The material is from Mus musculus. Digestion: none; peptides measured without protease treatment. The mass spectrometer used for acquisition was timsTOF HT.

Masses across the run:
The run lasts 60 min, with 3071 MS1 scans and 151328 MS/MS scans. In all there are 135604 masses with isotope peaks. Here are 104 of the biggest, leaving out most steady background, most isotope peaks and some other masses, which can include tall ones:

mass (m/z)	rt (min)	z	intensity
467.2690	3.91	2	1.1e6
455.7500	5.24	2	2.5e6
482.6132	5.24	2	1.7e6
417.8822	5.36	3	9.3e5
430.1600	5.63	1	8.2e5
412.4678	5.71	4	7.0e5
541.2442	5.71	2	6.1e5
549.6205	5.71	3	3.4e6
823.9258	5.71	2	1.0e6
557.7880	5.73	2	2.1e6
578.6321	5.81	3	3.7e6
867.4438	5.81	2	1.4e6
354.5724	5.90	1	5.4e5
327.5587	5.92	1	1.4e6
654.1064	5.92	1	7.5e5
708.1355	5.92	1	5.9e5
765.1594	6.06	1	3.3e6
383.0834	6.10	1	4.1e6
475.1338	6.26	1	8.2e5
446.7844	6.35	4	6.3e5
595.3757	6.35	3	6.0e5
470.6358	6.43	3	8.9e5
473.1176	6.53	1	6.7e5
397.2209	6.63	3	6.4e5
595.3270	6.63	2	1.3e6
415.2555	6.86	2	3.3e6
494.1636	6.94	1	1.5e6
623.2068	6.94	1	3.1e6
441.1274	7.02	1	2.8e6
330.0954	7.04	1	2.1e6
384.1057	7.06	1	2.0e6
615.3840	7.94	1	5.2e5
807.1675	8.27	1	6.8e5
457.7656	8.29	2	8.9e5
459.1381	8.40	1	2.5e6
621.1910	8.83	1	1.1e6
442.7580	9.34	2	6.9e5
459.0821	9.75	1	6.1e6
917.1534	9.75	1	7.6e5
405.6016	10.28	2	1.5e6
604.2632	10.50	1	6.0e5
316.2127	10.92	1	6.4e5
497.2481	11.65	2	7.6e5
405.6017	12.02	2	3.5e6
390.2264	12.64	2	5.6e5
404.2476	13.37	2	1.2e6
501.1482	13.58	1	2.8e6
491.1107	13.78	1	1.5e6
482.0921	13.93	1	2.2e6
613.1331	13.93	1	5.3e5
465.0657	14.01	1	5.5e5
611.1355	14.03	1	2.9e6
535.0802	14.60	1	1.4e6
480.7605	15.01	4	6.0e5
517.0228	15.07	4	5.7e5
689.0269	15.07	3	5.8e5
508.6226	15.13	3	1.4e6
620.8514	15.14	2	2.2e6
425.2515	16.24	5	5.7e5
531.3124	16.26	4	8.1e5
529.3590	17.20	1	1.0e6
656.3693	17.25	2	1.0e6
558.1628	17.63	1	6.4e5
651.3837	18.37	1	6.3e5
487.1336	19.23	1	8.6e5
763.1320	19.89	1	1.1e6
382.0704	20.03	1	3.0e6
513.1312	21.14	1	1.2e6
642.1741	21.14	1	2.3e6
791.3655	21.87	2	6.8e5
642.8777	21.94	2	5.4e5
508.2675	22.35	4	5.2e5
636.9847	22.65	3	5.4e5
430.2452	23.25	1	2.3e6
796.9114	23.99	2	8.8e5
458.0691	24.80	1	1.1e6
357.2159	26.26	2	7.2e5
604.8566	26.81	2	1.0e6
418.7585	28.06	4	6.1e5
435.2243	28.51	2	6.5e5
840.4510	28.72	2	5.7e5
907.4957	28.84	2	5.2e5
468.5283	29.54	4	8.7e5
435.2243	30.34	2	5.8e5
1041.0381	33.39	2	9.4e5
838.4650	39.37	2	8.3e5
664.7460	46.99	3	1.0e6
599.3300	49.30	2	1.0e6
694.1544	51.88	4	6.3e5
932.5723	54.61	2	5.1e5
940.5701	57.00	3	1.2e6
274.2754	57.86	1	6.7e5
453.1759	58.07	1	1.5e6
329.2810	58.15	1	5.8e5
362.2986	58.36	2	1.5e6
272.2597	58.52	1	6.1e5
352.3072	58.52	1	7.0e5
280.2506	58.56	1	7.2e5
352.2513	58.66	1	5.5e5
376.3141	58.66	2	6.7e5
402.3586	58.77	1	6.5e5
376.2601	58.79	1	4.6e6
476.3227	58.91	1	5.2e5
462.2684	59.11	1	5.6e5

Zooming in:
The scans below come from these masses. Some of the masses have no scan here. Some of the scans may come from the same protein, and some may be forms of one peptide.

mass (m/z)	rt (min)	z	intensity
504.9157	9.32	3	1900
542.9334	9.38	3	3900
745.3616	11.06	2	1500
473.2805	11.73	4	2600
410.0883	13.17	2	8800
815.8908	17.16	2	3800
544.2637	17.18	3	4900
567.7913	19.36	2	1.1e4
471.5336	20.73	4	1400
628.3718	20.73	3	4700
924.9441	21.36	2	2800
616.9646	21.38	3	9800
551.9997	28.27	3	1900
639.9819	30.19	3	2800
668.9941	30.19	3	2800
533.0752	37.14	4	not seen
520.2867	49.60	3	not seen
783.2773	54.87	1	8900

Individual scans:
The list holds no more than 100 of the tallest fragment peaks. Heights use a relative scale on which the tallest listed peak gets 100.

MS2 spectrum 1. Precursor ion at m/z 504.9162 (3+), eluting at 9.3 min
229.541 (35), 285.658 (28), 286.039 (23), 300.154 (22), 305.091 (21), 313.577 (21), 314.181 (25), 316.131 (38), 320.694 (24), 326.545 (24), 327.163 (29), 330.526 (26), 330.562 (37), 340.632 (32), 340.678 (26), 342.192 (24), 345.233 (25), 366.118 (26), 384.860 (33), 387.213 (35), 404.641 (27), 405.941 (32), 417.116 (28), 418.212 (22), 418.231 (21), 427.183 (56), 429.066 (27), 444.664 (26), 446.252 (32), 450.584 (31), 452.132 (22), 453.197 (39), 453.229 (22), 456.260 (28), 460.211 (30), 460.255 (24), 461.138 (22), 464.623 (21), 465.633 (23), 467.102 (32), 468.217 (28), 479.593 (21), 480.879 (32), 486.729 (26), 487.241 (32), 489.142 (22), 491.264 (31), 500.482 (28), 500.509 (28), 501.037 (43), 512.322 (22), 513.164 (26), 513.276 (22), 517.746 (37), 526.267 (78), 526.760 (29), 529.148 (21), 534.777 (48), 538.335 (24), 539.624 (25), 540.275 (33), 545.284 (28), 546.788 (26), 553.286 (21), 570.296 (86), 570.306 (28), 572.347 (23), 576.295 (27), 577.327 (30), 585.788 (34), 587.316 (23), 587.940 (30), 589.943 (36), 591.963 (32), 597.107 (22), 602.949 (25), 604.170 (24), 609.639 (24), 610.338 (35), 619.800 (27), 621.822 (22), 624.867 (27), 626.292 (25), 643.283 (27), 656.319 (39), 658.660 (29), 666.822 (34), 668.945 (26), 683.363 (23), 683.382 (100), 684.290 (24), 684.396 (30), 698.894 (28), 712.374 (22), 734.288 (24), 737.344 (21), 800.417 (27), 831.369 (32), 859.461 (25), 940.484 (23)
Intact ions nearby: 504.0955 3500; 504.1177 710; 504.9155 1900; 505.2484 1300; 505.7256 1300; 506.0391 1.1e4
What each peak is:
mz,ion
456.26,y4
513.28,y5
570.30,y6
285.66,y6++
683.38,y7
342.19,y7++
940.48,y9
534.78,y10++
526.27,y10-NH3++
576.30,y11-H2O++
427.18,b4-H2O
684.29,b6-H2O
619.80,b12-H2O++
First choice: EDVTQEQLGGAKTH
Chance of being right: 90%

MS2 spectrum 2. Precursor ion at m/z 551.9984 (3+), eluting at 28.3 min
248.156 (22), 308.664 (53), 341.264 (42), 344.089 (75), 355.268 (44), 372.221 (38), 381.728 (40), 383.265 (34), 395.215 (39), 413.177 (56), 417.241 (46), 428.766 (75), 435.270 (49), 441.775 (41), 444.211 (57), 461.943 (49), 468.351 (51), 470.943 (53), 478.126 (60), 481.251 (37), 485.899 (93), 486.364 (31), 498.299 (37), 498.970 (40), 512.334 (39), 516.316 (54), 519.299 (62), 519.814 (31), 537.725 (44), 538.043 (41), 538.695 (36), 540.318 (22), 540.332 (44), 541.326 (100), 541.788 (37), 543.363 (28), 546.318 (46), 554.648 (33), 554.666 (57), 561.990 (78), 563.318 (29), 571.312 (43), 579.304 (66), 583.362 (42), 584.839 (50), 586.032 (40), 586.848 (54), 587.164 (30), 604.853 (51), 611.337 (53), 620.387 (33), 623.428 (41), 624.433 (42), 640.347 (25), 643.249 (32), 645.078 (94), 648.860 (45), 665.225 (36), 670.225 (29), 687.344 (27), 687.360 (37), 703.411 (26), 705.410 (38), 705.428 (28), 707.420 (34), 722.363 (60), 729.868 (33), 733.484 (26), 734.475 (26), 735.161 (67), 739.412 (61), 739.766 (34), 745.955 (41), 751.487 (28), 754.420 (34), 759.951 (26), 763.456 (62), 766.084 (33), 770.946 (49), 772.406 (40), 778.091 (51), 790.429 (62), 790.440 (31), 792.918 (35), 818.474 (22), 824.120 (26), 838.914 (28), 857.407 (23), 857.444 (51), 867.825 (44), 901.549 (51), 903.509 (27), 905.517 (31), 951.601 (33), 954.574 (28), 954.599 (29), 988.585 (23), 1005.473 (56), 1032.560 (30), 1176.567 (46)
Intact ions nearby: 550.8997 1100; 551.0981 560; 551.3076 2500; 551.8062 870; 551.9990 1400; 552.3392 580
What each peak is:
mz,ion
486.36,y4
623.43,y5
751.49,y6
951.60,y8
540.33,b5
790.43,b7
903.51,b8
648.86,b11++
705.41,b12++
734.48,y6-NH3
772.41,b7-H2O
640.35,b11-NH3++
341.26,a3
512.33,a5
546.32,prec-NH3+++
First choice: RVLNGYSLQHKLLL
Chance of being right: 90%

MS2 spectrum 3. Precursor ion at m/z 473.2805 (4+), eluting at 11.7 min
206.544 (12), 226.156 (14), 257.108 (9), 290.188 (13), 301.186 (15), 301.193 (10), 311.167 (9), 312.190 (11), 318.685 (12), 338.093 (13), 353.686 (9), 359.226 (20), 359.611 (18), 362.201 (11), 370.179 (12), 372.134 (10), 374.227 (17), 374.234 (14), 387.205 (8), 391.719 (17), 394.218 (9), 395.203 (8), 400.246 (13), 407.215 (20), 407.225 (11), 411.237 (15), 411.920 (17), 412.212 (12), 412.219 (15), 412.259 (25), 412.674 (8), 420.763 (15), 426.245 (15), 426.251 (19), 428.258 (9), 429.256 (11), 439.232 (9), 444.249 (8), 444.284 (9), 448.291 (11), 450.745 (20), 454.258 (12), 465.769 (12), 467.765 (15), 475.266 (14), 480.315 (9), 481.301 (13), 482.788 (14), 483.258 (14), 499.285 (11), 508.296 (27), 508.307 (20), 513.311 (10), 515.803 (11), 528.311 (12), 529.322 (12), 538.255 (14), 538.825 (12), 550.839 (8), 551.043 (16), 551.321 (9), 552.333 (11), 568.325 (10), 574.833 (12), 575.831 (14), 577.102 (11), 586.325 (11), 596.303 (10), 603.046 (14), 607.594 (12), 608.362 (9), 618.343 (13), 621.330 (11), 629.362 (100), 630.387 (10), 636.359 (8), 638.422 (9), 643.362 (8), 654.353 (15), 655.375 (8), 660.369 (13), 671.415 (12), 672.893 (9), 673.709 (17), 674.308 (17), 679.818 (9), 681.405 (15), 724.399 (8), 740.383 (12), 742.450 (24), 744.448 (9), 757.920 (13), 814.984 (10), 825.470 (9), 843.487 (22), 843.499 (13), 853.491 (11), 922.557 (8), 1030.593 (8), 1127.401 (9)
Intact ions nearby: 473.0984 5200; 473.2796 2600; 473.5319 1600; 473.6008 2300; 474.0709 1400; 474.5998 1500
What each peak is:
mz,ion
301.19,y3
528.31,y5
629.36,y6
742.45,y7
843.50,y8
508.30,b4
636.36,b5
318.69,b5++
362.20,b6++
426.25,b7++
574.83,b10++
226.16,y2-H2O
411.24,y4-H2O
412.22,y4-NH3
825.47,y8-H2O
618.34,b5-H2O
353.69,b6-NH3++
465.77,b8-H2O++
1030.59,b9-NH3
515.80,b9-NH3++
672.89,b12-H2O++
608.36,a5
412.26,SKPV internal
First choice: RTLHQSKPVTITVQGPK
Chance of being right: 99%

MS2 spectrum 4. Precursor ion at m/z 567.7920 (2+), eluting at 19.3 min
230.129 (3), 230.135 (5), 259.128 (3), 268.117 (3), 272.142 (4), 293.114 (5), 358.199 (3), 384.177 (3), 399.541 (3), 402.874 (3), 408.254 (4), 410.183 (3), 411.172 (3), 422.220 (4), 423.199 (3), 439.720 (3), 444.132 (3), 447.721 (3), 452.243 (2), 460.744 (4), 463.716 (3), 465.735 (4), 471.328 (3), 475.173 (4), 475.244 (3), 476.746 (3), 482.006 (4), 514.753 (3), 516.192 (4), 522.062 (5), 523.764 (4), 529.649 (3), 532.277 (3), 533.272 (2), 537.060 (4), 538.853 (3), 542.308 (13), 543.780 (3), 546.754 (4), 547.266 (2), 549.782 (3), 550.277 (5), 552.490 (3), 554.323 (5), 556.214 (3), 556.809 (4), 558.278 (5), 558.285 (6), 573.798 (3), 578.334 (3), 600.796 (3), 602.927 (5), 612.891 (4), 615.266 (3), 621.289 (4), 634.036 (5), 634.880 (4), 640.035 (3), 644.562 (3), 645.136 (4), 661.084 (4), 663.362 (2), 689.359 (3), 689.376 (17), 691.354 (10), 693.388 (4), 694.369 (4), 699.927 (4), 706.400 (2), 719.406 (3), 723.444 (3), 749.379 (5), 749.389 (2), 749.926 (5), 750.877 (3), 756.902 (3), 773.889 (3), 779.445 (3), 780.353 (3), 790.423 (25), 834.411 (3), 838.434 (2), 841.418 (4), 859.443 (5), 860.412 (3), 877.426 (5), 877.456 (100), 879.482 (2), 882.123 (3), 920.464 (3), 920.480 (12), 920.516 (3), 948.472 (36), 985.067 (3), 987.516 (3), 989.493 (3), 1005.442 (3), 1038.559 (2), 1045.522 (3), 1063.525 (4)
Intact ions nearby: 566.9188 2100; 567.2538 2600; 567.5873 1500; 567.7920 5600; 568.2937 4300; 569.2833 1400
What each peak is:
mz,ion
542.31,y5
689.38,y6
790.42,y7
877.46,y8
1063.53,y9
532.28,y9++
749.38,b6
877.43,b7
948.47,b8
1045.52,b9
859.44,y8-H2O
523.76,y9-NH3++
860.41,b7-NH3
465.74,b8-H2O++
514.75,b9-NH3++
230.13,a2
920.48,a8
First choice: AWSTFRQAPA
Chance of being right: 99%

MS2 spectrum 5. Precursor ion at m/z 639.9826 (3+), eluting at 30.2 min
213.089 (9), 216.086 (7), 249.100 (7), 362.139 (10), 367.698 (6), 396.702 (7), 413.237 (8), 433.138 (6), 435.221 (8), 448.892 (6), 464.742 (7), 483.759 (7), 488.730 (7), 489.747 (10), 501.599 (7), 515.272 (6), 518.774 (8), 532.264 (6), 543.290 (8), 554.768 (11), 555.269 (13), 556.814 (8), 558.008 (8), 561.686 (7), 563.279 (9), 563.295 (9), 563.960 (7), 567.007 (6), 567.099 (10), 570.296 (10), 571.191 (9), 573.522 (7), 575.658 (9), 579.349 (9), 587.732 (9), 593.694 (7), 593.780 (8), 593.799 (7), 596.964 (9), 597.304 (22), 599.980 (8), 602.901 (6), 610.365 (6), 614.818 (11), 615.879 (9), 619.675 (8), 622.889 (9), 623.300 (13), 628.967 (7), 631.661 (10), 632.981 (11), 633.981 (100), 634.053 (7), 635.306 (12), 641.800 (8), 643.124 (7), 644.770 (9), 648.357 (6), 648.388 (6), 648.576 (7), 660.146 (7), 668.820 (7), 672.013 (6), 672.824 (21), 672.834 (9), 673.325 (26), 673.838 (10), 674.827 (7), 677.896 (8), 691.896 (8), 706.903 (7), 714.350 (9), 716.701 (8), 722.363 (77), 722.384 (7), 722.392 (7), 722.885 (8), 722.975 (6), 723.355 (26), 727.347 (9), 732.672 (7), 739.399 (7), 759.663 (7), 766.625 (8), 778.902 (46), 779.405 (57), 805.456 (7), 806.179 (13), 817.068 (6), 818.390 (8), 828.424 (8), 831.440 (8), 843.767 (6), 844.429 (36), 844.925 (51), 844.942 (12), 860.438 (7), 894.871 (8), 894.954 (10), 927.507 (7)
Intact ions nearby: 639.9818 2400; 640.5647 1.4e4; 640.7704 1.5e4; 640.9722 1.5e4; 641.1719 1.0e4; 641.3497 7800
What each peak is:
mz,ion
554.77,y9++
623.30,y10++
672.82,y11++
722.36,y12++
778.90,y13++
844.43,y14++
894.95,y15++
362.14,b3
213.09,b2-H2O
396.70,b7-H2O++
633.98,prec-H2O+++
555.27,y9++ 13C
673.33,y11++ 13C
779.41,y13++ 13C
844.93,y14++ 13C
First choice: ETMLVVHMPRFRTEDG
Chance of being right: 90%

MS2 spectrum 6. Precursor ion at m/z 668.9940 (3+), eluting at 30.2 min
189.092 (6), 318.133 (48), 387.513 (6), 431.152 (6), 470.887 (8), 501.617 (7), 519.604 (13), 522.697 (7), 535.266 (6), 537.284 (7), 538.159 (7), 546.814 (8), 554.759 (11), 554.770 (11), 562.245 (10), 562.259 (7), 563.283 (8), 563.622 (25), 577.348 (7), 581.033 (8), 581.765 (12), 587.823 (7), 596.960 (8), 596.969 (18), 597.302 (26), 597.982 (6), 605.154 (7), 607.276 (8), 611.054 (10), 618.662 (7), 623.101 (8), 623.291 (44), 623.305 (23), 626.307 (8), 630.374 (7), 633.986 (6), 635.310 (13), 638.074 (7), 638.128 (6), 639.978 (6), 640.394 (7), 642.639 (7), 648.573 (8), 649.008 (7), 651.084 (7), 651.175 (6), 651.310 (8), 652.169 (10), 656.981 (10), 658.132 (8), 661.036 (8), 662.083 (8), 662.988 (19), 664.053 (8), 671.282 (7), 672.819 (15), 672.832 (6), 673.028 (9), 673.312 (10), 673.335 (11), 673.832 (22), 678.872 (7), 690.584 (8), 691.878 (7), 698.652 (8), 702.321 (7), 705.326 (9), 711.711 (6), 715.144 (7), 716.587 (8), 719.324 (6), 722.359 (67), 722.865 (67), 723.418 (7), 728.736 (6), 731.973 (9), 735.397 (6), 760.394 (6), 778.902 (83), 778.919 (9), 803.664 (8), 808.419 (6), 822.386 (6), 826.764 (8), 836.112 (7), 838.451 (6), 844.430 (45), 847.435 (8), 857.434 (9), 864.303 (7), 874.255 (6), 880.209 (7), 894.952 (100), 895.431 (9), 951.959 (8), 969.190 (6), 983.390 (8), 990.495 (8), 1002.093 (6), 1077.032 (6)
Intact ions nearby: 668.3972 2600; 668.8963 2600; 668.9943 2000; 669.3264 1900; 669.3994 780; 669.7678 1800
Against scan 5, the neutral mass is about 87.03 Da heavier. The peaks in common include scan 5's y9++, y10++, y11++, y12++, y13++, y14++ and y15++.
What each peak is:
mz,ion
554.76,y9++
623.29,y10++
672.83,y11++
722.36,y12++
778.90,y13++
844.43,y14++
894.95,y15++
596.97,y15+++
318.13,b3
562.26,b5
760.39,b7
563.28,b10++
431.15,b4-H2O
662.99,prec-H2O+++
597.30,y15+++ 13C
722.87,y12++ 13C
First choice: SETMLVVHMPRFRTEDG
Chance of being right: 99%

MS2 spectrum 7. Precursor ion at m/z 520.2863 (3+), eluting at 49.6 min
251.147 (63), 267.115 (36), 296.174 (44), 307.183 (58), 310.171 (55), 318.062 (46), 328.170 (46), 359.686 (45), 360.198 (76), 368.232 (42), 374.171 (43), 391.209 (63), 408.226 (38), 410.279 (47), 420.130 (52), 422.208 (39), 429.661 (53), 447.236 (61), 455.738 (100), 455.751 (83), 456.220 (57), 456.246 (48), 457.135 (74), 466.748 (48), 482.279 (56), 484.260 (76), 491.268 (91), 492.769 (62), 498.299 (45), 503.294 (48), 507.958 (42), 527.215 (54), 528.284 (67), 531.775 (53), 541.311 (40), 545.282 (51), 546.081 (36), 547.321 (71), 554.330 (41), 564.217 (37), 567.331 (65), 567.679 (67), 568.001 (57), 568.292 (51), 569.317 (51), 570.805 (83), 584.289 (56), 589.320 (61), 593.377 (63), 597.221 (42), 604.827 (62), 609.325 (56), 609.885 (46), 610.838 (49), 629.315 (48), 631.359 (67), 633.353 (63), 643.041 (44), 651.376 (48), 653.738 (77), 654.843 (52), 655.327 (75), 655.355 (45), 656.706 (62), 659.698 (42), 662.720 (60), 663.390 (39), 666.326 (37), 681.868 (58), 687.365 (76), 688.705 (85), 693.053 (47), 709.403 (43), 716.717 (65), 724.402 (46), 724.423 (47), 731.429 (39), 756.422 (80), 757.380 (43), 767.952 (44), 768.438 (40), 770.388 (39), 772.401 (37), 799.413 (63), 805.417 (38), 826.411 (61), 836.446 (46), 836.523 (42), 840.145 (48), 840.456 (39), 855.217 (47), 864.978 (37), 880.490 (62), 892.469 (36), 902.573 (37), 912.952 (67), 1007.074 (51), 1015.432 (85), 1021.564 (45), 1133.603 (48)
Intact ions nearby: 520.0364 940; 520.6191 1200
What each peak is:
mz,ion
568.29,y5
655.33,y6
569.32,y11++
604.83,y12++
633.35,y13++
422.21,b5
503.29,y9-H2O++
First choice: VHGGAGGVRISLSFTT
Chance of being right: 65%
Close rivals: EARRRATGRAGRAM (10%); anything else (25%)

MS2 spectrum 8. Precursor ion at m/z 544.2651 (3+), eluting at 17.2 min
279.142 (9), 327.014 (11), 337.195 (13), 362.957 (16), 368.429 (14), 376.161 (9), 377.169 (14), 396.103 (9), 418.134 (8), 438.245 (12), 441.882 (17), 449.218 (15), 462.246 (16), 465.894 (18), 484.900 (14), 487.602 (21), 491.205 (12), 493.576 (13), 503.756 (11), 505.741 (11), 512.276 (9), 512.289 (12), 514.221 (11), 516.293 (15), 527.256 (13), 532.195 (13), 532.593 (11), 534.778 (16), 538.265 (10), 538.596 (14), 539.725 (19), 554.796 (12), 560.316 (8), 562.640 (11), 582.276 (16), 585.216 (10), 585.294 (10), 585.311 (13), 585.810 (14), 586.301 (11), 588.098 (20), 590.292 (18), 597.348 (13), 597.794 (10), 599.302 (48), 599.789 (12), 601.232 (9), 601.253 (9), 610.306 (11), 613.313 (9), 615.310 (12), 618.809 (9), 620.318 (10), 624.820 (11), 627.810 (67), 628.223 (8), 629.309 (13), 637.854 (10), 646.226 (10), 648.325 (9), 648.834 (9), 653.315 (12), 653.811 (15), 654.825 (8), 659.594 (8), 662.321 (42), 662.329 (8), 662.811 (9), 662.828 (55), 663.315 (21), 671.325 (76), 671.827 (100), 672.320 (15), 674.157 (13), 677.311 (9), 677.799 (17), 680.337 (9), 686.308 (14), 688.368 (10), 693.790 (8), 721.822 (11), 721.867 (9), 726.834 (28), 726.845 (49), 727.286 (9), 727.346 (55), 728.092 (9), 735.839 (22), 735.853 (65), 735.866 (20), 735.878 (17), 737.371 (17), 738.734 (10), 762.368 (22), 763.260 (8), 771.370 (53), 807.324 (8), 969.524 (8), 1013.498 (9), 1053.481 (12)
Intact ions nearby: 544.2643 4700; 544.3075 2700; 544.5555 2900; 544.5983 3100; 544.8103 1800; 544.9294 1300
What each peak is:
mz,ion
377.17,y4
337.20,b3
597.35,b5
534.78,b9++
599.30,b10++
627.81,b11++
671.33,b12++
735.85,b13++
771.37,b14++
590.29,b10-H2O++
618.81,b11-H2O++
662.32,b12-H2O++
662.81,b12-NH3++
726.85,b13-H2O++
727.35,b13-NH3++
762.37,b14-H2O++
538.27,prec-H2O+++
538.60,prec-NH3+++
662.83,b12-H2O++ 13C
671.83,b12++ 13C
First choice: HKAFLEVNEEGSEAA
Chance of being right: 99%

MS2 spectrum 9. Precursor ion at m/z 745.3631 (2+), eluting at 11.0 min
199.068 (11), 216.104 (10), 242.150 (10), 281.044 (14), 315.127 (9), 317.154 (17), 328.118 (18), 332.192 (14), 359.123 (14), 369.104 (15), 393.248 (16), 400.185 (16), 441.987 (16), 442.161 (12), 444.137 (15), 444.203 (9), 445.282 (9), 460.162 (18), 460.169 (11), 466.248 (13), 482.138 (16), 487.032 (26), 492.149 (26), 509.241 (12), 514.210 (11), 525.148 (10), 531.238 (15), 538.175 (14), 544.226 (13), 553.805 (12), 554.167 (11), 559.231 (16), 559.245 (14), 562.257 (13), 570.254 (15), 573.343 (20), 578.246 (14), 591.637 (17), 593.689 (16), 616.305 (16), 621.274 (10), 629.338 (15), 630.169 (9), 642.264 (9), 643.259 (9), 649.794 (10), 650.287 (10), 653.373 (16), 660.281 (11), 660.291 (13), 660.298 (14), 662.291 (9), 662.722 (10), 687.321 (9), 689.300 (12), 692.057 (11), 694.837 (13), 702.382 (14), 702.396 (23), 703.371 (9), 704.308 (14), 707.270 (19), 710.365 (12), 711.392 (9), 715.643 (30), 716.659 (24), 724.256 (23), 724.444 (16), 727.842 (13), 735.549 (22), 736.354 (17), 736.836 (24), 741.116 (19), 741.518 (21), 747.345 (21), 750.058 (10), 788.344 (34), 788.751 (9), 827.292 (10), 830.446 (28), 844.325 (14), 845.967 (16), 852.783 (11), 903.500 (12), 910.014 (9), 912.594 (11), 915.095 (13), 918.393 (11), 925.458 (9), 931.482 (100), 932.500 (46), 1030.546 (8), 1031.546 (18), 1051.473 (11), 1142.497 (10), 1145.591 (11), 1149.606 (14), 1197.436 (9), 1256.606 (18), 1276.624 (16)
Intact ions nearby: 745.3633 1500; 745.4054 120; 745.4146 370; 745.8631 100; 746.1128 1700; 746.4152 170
What each peak is:
mz,ion
332.19,y4
445.28,y5
573.34,y6
702.38,y7
830.45,y8
931.48,y9
466.25,y9++
1030.55,y10
1145.59,y11
694.84,y13++
460.17,b4
559.23,b5
660.28,b6
788.34,b7
1256.61,y12-H2O
199.07,b2-NH3
328.12,b3-NH3
442.16,b4-H2O
642.26,b6-H2O
643.26,b6-NH3
531.24,a5
736.35,prec-H2O++
736.84,prec-NH3++
359.12,NED internal
First choice: TNEDVTQEQLGGAK
Chance of being right: 99%

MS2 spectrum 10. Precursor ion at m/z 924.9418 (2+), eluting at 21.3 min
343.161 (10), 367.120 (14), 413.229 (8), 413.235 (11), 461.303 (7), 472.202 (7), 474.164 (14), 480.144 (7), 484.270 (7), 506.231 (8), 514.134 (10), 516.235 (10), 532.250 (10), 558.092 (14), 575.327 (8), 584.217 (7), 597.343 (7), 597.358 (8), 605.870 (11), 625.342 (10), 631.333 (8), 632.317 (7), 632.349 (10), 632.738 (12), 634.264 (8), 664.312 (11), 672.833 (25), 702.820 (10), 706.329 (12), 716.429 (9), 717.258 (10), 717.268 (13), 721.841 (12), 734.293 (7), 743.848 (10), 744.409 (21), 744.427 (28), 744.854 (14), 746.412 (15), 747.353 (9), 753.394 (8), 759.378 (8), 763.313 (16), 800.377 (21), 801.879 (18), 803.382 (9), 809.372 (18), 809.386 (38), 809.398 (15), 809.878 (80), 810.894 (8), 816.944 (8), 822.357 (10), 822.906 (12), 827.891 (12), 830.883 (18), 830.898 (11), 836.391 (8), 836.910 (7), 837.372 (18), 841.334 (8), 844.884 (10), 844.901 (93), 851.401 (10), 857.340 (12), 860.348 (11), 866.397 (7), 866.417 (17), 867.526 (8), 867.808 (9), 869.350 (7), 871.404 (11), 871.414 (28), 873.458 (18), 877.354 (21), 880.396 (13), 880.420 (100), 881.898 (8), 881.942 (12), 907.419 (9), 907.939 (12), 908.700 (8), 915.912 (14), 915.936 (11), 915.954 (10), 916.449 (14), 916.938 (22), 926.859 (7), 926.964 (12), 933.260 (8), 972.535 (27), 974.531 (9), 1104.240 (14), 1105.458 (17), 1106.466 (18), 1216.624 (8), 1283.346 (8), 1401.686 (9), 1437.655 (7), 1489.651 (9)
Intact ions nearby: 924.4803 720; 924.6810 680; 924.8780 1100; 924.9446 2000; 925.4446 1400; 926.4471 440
What each peak is:
mz,ion
634.26,y7
763.31,y8
877.35,y9
1105.46,y11
851.40,y16++
413.23,b3
484.27,b4
631.33,b5
744.43,b6
873.46,b7
972.54,b8
672.83,b11++
1401.69,b12
744.85,b13++
809.39,b14++
844.90,b15++
880.42,b16++
343.16,y4-H2O
664.31,b11-NH3++
800.38,b14-H2O++
836.39,b15-NH3++
871.41,b16-H2O++
716.43,a6
915.94,prec-H2O++
472.20,EVNE internal
1106.47,y11 13C
First choice: FHKAFLEVNEEGSEAAA
Chance of being right: 99%

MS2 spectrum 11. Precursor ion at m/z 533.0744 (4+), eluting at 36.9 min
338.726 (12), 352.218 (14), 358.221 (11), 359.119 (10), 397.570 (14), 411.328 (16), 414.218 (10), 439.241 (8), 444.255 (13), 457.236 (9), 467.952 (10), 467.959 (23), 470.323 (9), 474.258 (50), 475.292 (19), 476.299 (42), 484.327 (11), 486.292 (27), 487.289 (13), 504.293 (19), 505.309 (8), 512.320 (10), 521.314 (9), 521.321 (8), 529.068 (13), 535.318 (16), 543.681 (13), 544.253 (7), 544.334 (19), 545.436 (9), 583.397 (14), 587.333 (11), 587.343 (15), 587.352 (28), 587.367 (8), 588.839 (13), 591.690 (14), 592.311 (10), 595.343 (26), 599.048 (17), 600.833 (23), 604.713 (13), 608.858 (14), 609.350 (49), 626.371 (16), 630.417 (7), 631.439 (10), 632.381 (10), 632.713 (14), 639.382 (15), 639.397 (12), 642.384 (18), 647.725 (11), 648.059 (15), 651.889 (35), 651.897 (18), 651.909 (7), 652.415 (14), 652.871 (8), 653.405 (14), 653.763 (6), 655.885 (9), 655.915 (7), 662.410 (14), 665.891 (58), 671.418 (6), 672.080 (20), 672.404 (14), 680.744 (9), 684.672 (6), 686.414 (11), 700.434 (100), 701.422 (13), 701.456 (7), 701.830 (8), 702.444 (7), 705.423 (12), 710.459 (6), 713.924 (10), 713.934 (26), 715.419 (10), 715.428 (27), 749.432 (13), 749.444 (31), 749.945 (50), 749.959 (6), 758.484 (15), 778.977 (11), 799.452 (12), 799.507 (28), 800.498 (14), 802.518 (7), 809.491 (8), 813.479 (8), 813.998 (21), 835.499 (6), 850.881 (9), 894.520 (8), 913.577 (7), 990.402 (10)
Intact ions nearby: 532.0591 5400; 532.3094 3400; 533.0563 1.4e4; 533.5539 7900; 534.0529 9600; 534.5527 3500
What each peak is:
mz,ion
474.26,y4
587.35,y5
700.43,y6
799.51,y7
713.93,y12++
749.44,y13++
591.69,y15+++
504.29,b4
632.38,b5
352.22,b6++
487.29,b8++
609.35,b10++
665.89,b11++
444.26,b11+++
715.43,b12++
604.71,b15+++
647.73,b16+++
680.74,b17+++
457.24,y4-NH3
521.32,y9-H2O++
705.42,y12-NH3++
799.45,b7-H2O
600.83,b10-NH3++
476.30,a4
439.24,ANRP internal
512.32,LIRE internal
648.06,b16+++ 13C
749.95,y13++ 13C
First choice: RVTFKANRPFLVLIREVA
Chance of being right: 99%

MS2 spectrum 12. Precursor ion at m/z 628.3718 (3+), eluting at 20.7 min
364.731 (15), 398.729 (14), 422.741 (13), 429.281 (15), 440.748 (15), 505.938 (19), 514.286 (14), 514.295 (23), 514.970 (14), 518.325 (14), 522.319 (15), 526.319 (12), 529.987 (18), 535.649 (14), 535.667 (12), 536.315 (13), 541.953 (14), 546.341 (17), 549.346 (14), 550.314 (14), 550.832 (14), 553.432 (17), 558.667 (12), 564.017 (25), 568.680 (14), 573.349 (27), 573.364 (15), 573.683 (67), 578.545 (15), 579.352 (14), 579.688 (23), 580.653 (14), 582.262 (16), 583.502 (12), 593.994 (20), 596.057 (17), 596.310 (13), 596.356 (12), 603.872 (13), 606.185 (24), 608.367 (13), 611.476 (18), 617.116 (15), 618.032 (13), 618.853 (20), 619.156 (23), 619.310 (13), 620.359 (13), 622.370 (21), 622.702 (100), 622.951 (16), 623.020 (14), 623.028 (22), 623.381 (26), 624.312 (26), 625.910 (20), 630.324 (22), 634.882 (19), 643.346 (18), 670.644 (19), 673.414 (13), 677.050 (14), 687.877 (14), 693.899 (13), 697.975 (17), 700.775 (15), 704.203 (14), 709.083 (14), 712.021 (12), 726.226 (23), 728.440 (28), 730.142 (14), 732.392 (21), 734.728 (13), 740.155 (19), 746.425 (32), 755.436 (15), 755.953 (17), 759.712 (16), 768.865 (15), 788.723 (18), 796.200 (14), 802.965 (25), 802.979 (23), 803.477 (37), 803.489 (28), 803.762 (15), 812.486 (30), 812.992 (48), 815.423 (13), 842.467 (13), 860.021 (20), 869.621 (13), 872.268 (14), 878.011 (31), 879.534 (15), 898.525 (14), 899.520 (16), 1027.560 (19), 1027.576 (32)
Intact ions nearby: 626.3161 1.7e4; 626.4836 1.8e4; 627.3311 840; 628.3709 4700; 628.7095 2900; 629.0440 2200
What each peak is:
mz,ion
898.53,y8
1027.58,y9
514.29,y9++
634.88,y11++
755.95,y13++
812.49,y14++
878.01,y15++
728.44,b6
364.73,b6++
550.31,b10++
618.85,b11++
746.43,b13++
802.98,b14++
803.48,y14-H2O++
622.37,prec-H2O+++
622.70,prec-NH3+++
812.99,y14++ 13C
First choice: KMLKNLKEGGHRVLIF
Chance of being right: 99%

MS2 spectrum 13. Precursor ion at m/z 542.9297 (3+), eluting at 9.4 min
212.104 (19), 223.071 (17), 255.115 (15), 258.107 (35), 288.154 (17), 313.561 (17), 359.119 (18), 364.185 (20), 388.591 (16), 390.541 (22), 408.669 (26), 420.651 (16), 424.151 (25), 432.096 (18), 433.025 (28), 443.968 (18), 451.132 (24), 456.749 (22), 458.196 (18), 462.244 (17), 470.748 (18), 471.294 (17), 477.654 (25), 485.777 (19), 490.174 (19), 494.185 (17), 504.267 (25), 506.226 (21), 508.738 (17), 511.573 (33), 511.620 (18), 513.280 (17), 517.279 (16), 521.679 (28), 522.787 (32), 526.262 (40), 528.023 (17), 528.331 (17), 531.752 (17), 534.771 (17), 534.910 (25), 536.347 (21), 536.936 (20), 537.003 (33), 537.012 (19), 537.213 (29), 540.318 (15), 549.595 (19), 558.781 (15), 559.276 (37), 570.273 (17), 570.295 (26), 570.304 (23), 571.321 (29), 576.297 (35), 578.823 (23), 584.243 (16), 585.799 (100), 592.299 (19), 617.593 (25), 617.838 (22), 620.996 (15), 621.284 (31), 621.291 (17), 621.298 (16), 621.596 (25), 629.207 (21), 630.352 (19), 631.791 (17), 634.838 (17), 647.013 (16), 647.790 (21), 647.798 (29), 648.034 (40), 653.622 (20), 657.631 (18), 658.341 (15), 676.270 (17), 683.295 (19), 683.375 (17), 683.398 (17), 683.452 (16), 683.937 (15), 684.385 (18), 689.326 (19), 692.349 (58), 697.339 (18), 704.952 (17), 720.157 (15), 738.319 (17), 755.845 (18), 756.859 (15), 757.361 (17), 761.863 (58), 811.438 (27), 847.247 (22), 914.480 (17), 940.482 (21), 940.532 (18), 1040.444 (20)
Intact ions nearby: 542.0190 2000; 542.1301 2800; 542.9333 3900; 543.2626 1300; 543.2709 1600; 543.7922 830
Compared with scan 1, this peptide measures about 114.04 Da heavier. Recurring here: that scan's y5, y6, y7, y9 and y10++.
What each peak is:
mz,ion
513.28,y5
570.30,y6
683.38,y7
811.44,y8
940.48,y9
470.75,y9++
534.77,y10++
634.84,y12++
692.35,y13++
756.86,y14++
359.12,b3
458.20,b4
526.26,y10-NH3++
576.30,y11-H2O++
1040.44,b9-NH3
757.36,y14++ 13C
First choice: NEDVTQEQLGGAKTH
Chance of being right: 99%

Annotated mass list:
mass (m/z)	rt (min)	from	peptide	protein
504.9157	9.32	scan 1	EDVTQEQLGGAKTH	Pccb
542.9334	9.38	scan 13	NEDVTQEQLGGAKTH	Pccb
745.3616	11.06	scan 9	TNEDVTQEQLGGAK	Pccb
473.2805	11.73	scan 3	RTLHQSKPVTITVQGPK	Fcgr2
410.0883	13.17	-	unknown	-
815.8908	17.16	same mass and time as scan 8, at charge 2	HKAFLEVNEEGSEAA	Serpinc1
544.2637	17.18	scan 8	HKAFLEVNEEGSEAA	Serpinc1
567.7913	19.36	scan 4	AWSTFRQAPA	Flii
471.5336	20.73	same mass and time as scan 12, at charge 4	KMLKNLKEGGHRVLIF	Chd4
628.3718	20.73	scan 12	KMLKNLKEGGHRVLIF	Chd4
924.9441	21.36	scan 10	FHKAFLEVNEEGSEAAA	Serpinc1
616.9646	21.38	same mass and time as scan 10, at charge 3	FHKAFLEVNEEGSEAAA	Serpinc1
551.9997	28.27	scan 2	RVLNGYSLQHKLLL	Chd4
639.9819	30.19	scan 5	ETMLVVHMPRFRTEDG	Serpinc1
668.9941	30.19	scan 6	SETMLVVHMPRFRTEDG	Serpinc1
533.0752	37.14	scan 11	RVTFKANRPFLVLIREVA	Serpinc1
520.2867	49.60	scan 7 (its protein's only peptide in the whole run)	VHGGAGGVRISLSFTT (uncertain)	Krt23 (or a close relative), a contaminant, if the peptide is right (rests on one peptide)
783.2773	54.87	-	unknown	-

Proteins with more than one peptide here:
- Scans 1, 9 and 13: 3 peptides of Propionyl-CoA carboxylase beta chain, mitochondrial (Pccb, Q99MN9). These scans cover residues 237-252 of its 541 residues.
- Scans 2 and 12: 2 peptides of Chromodomain-helicase-DNA-binding protein 4 (Chd4, Q6PDQ2). These scans cover residues 880-893 and 1050-1065 of its 1915 residues.
- Scans 5, 6, 8, 10 and 11: 5 peptides of Antithrombin-III (Serpinc1, P32261). These scans cover residues 345-361, 401-417 and 432-449 of its 465 residues.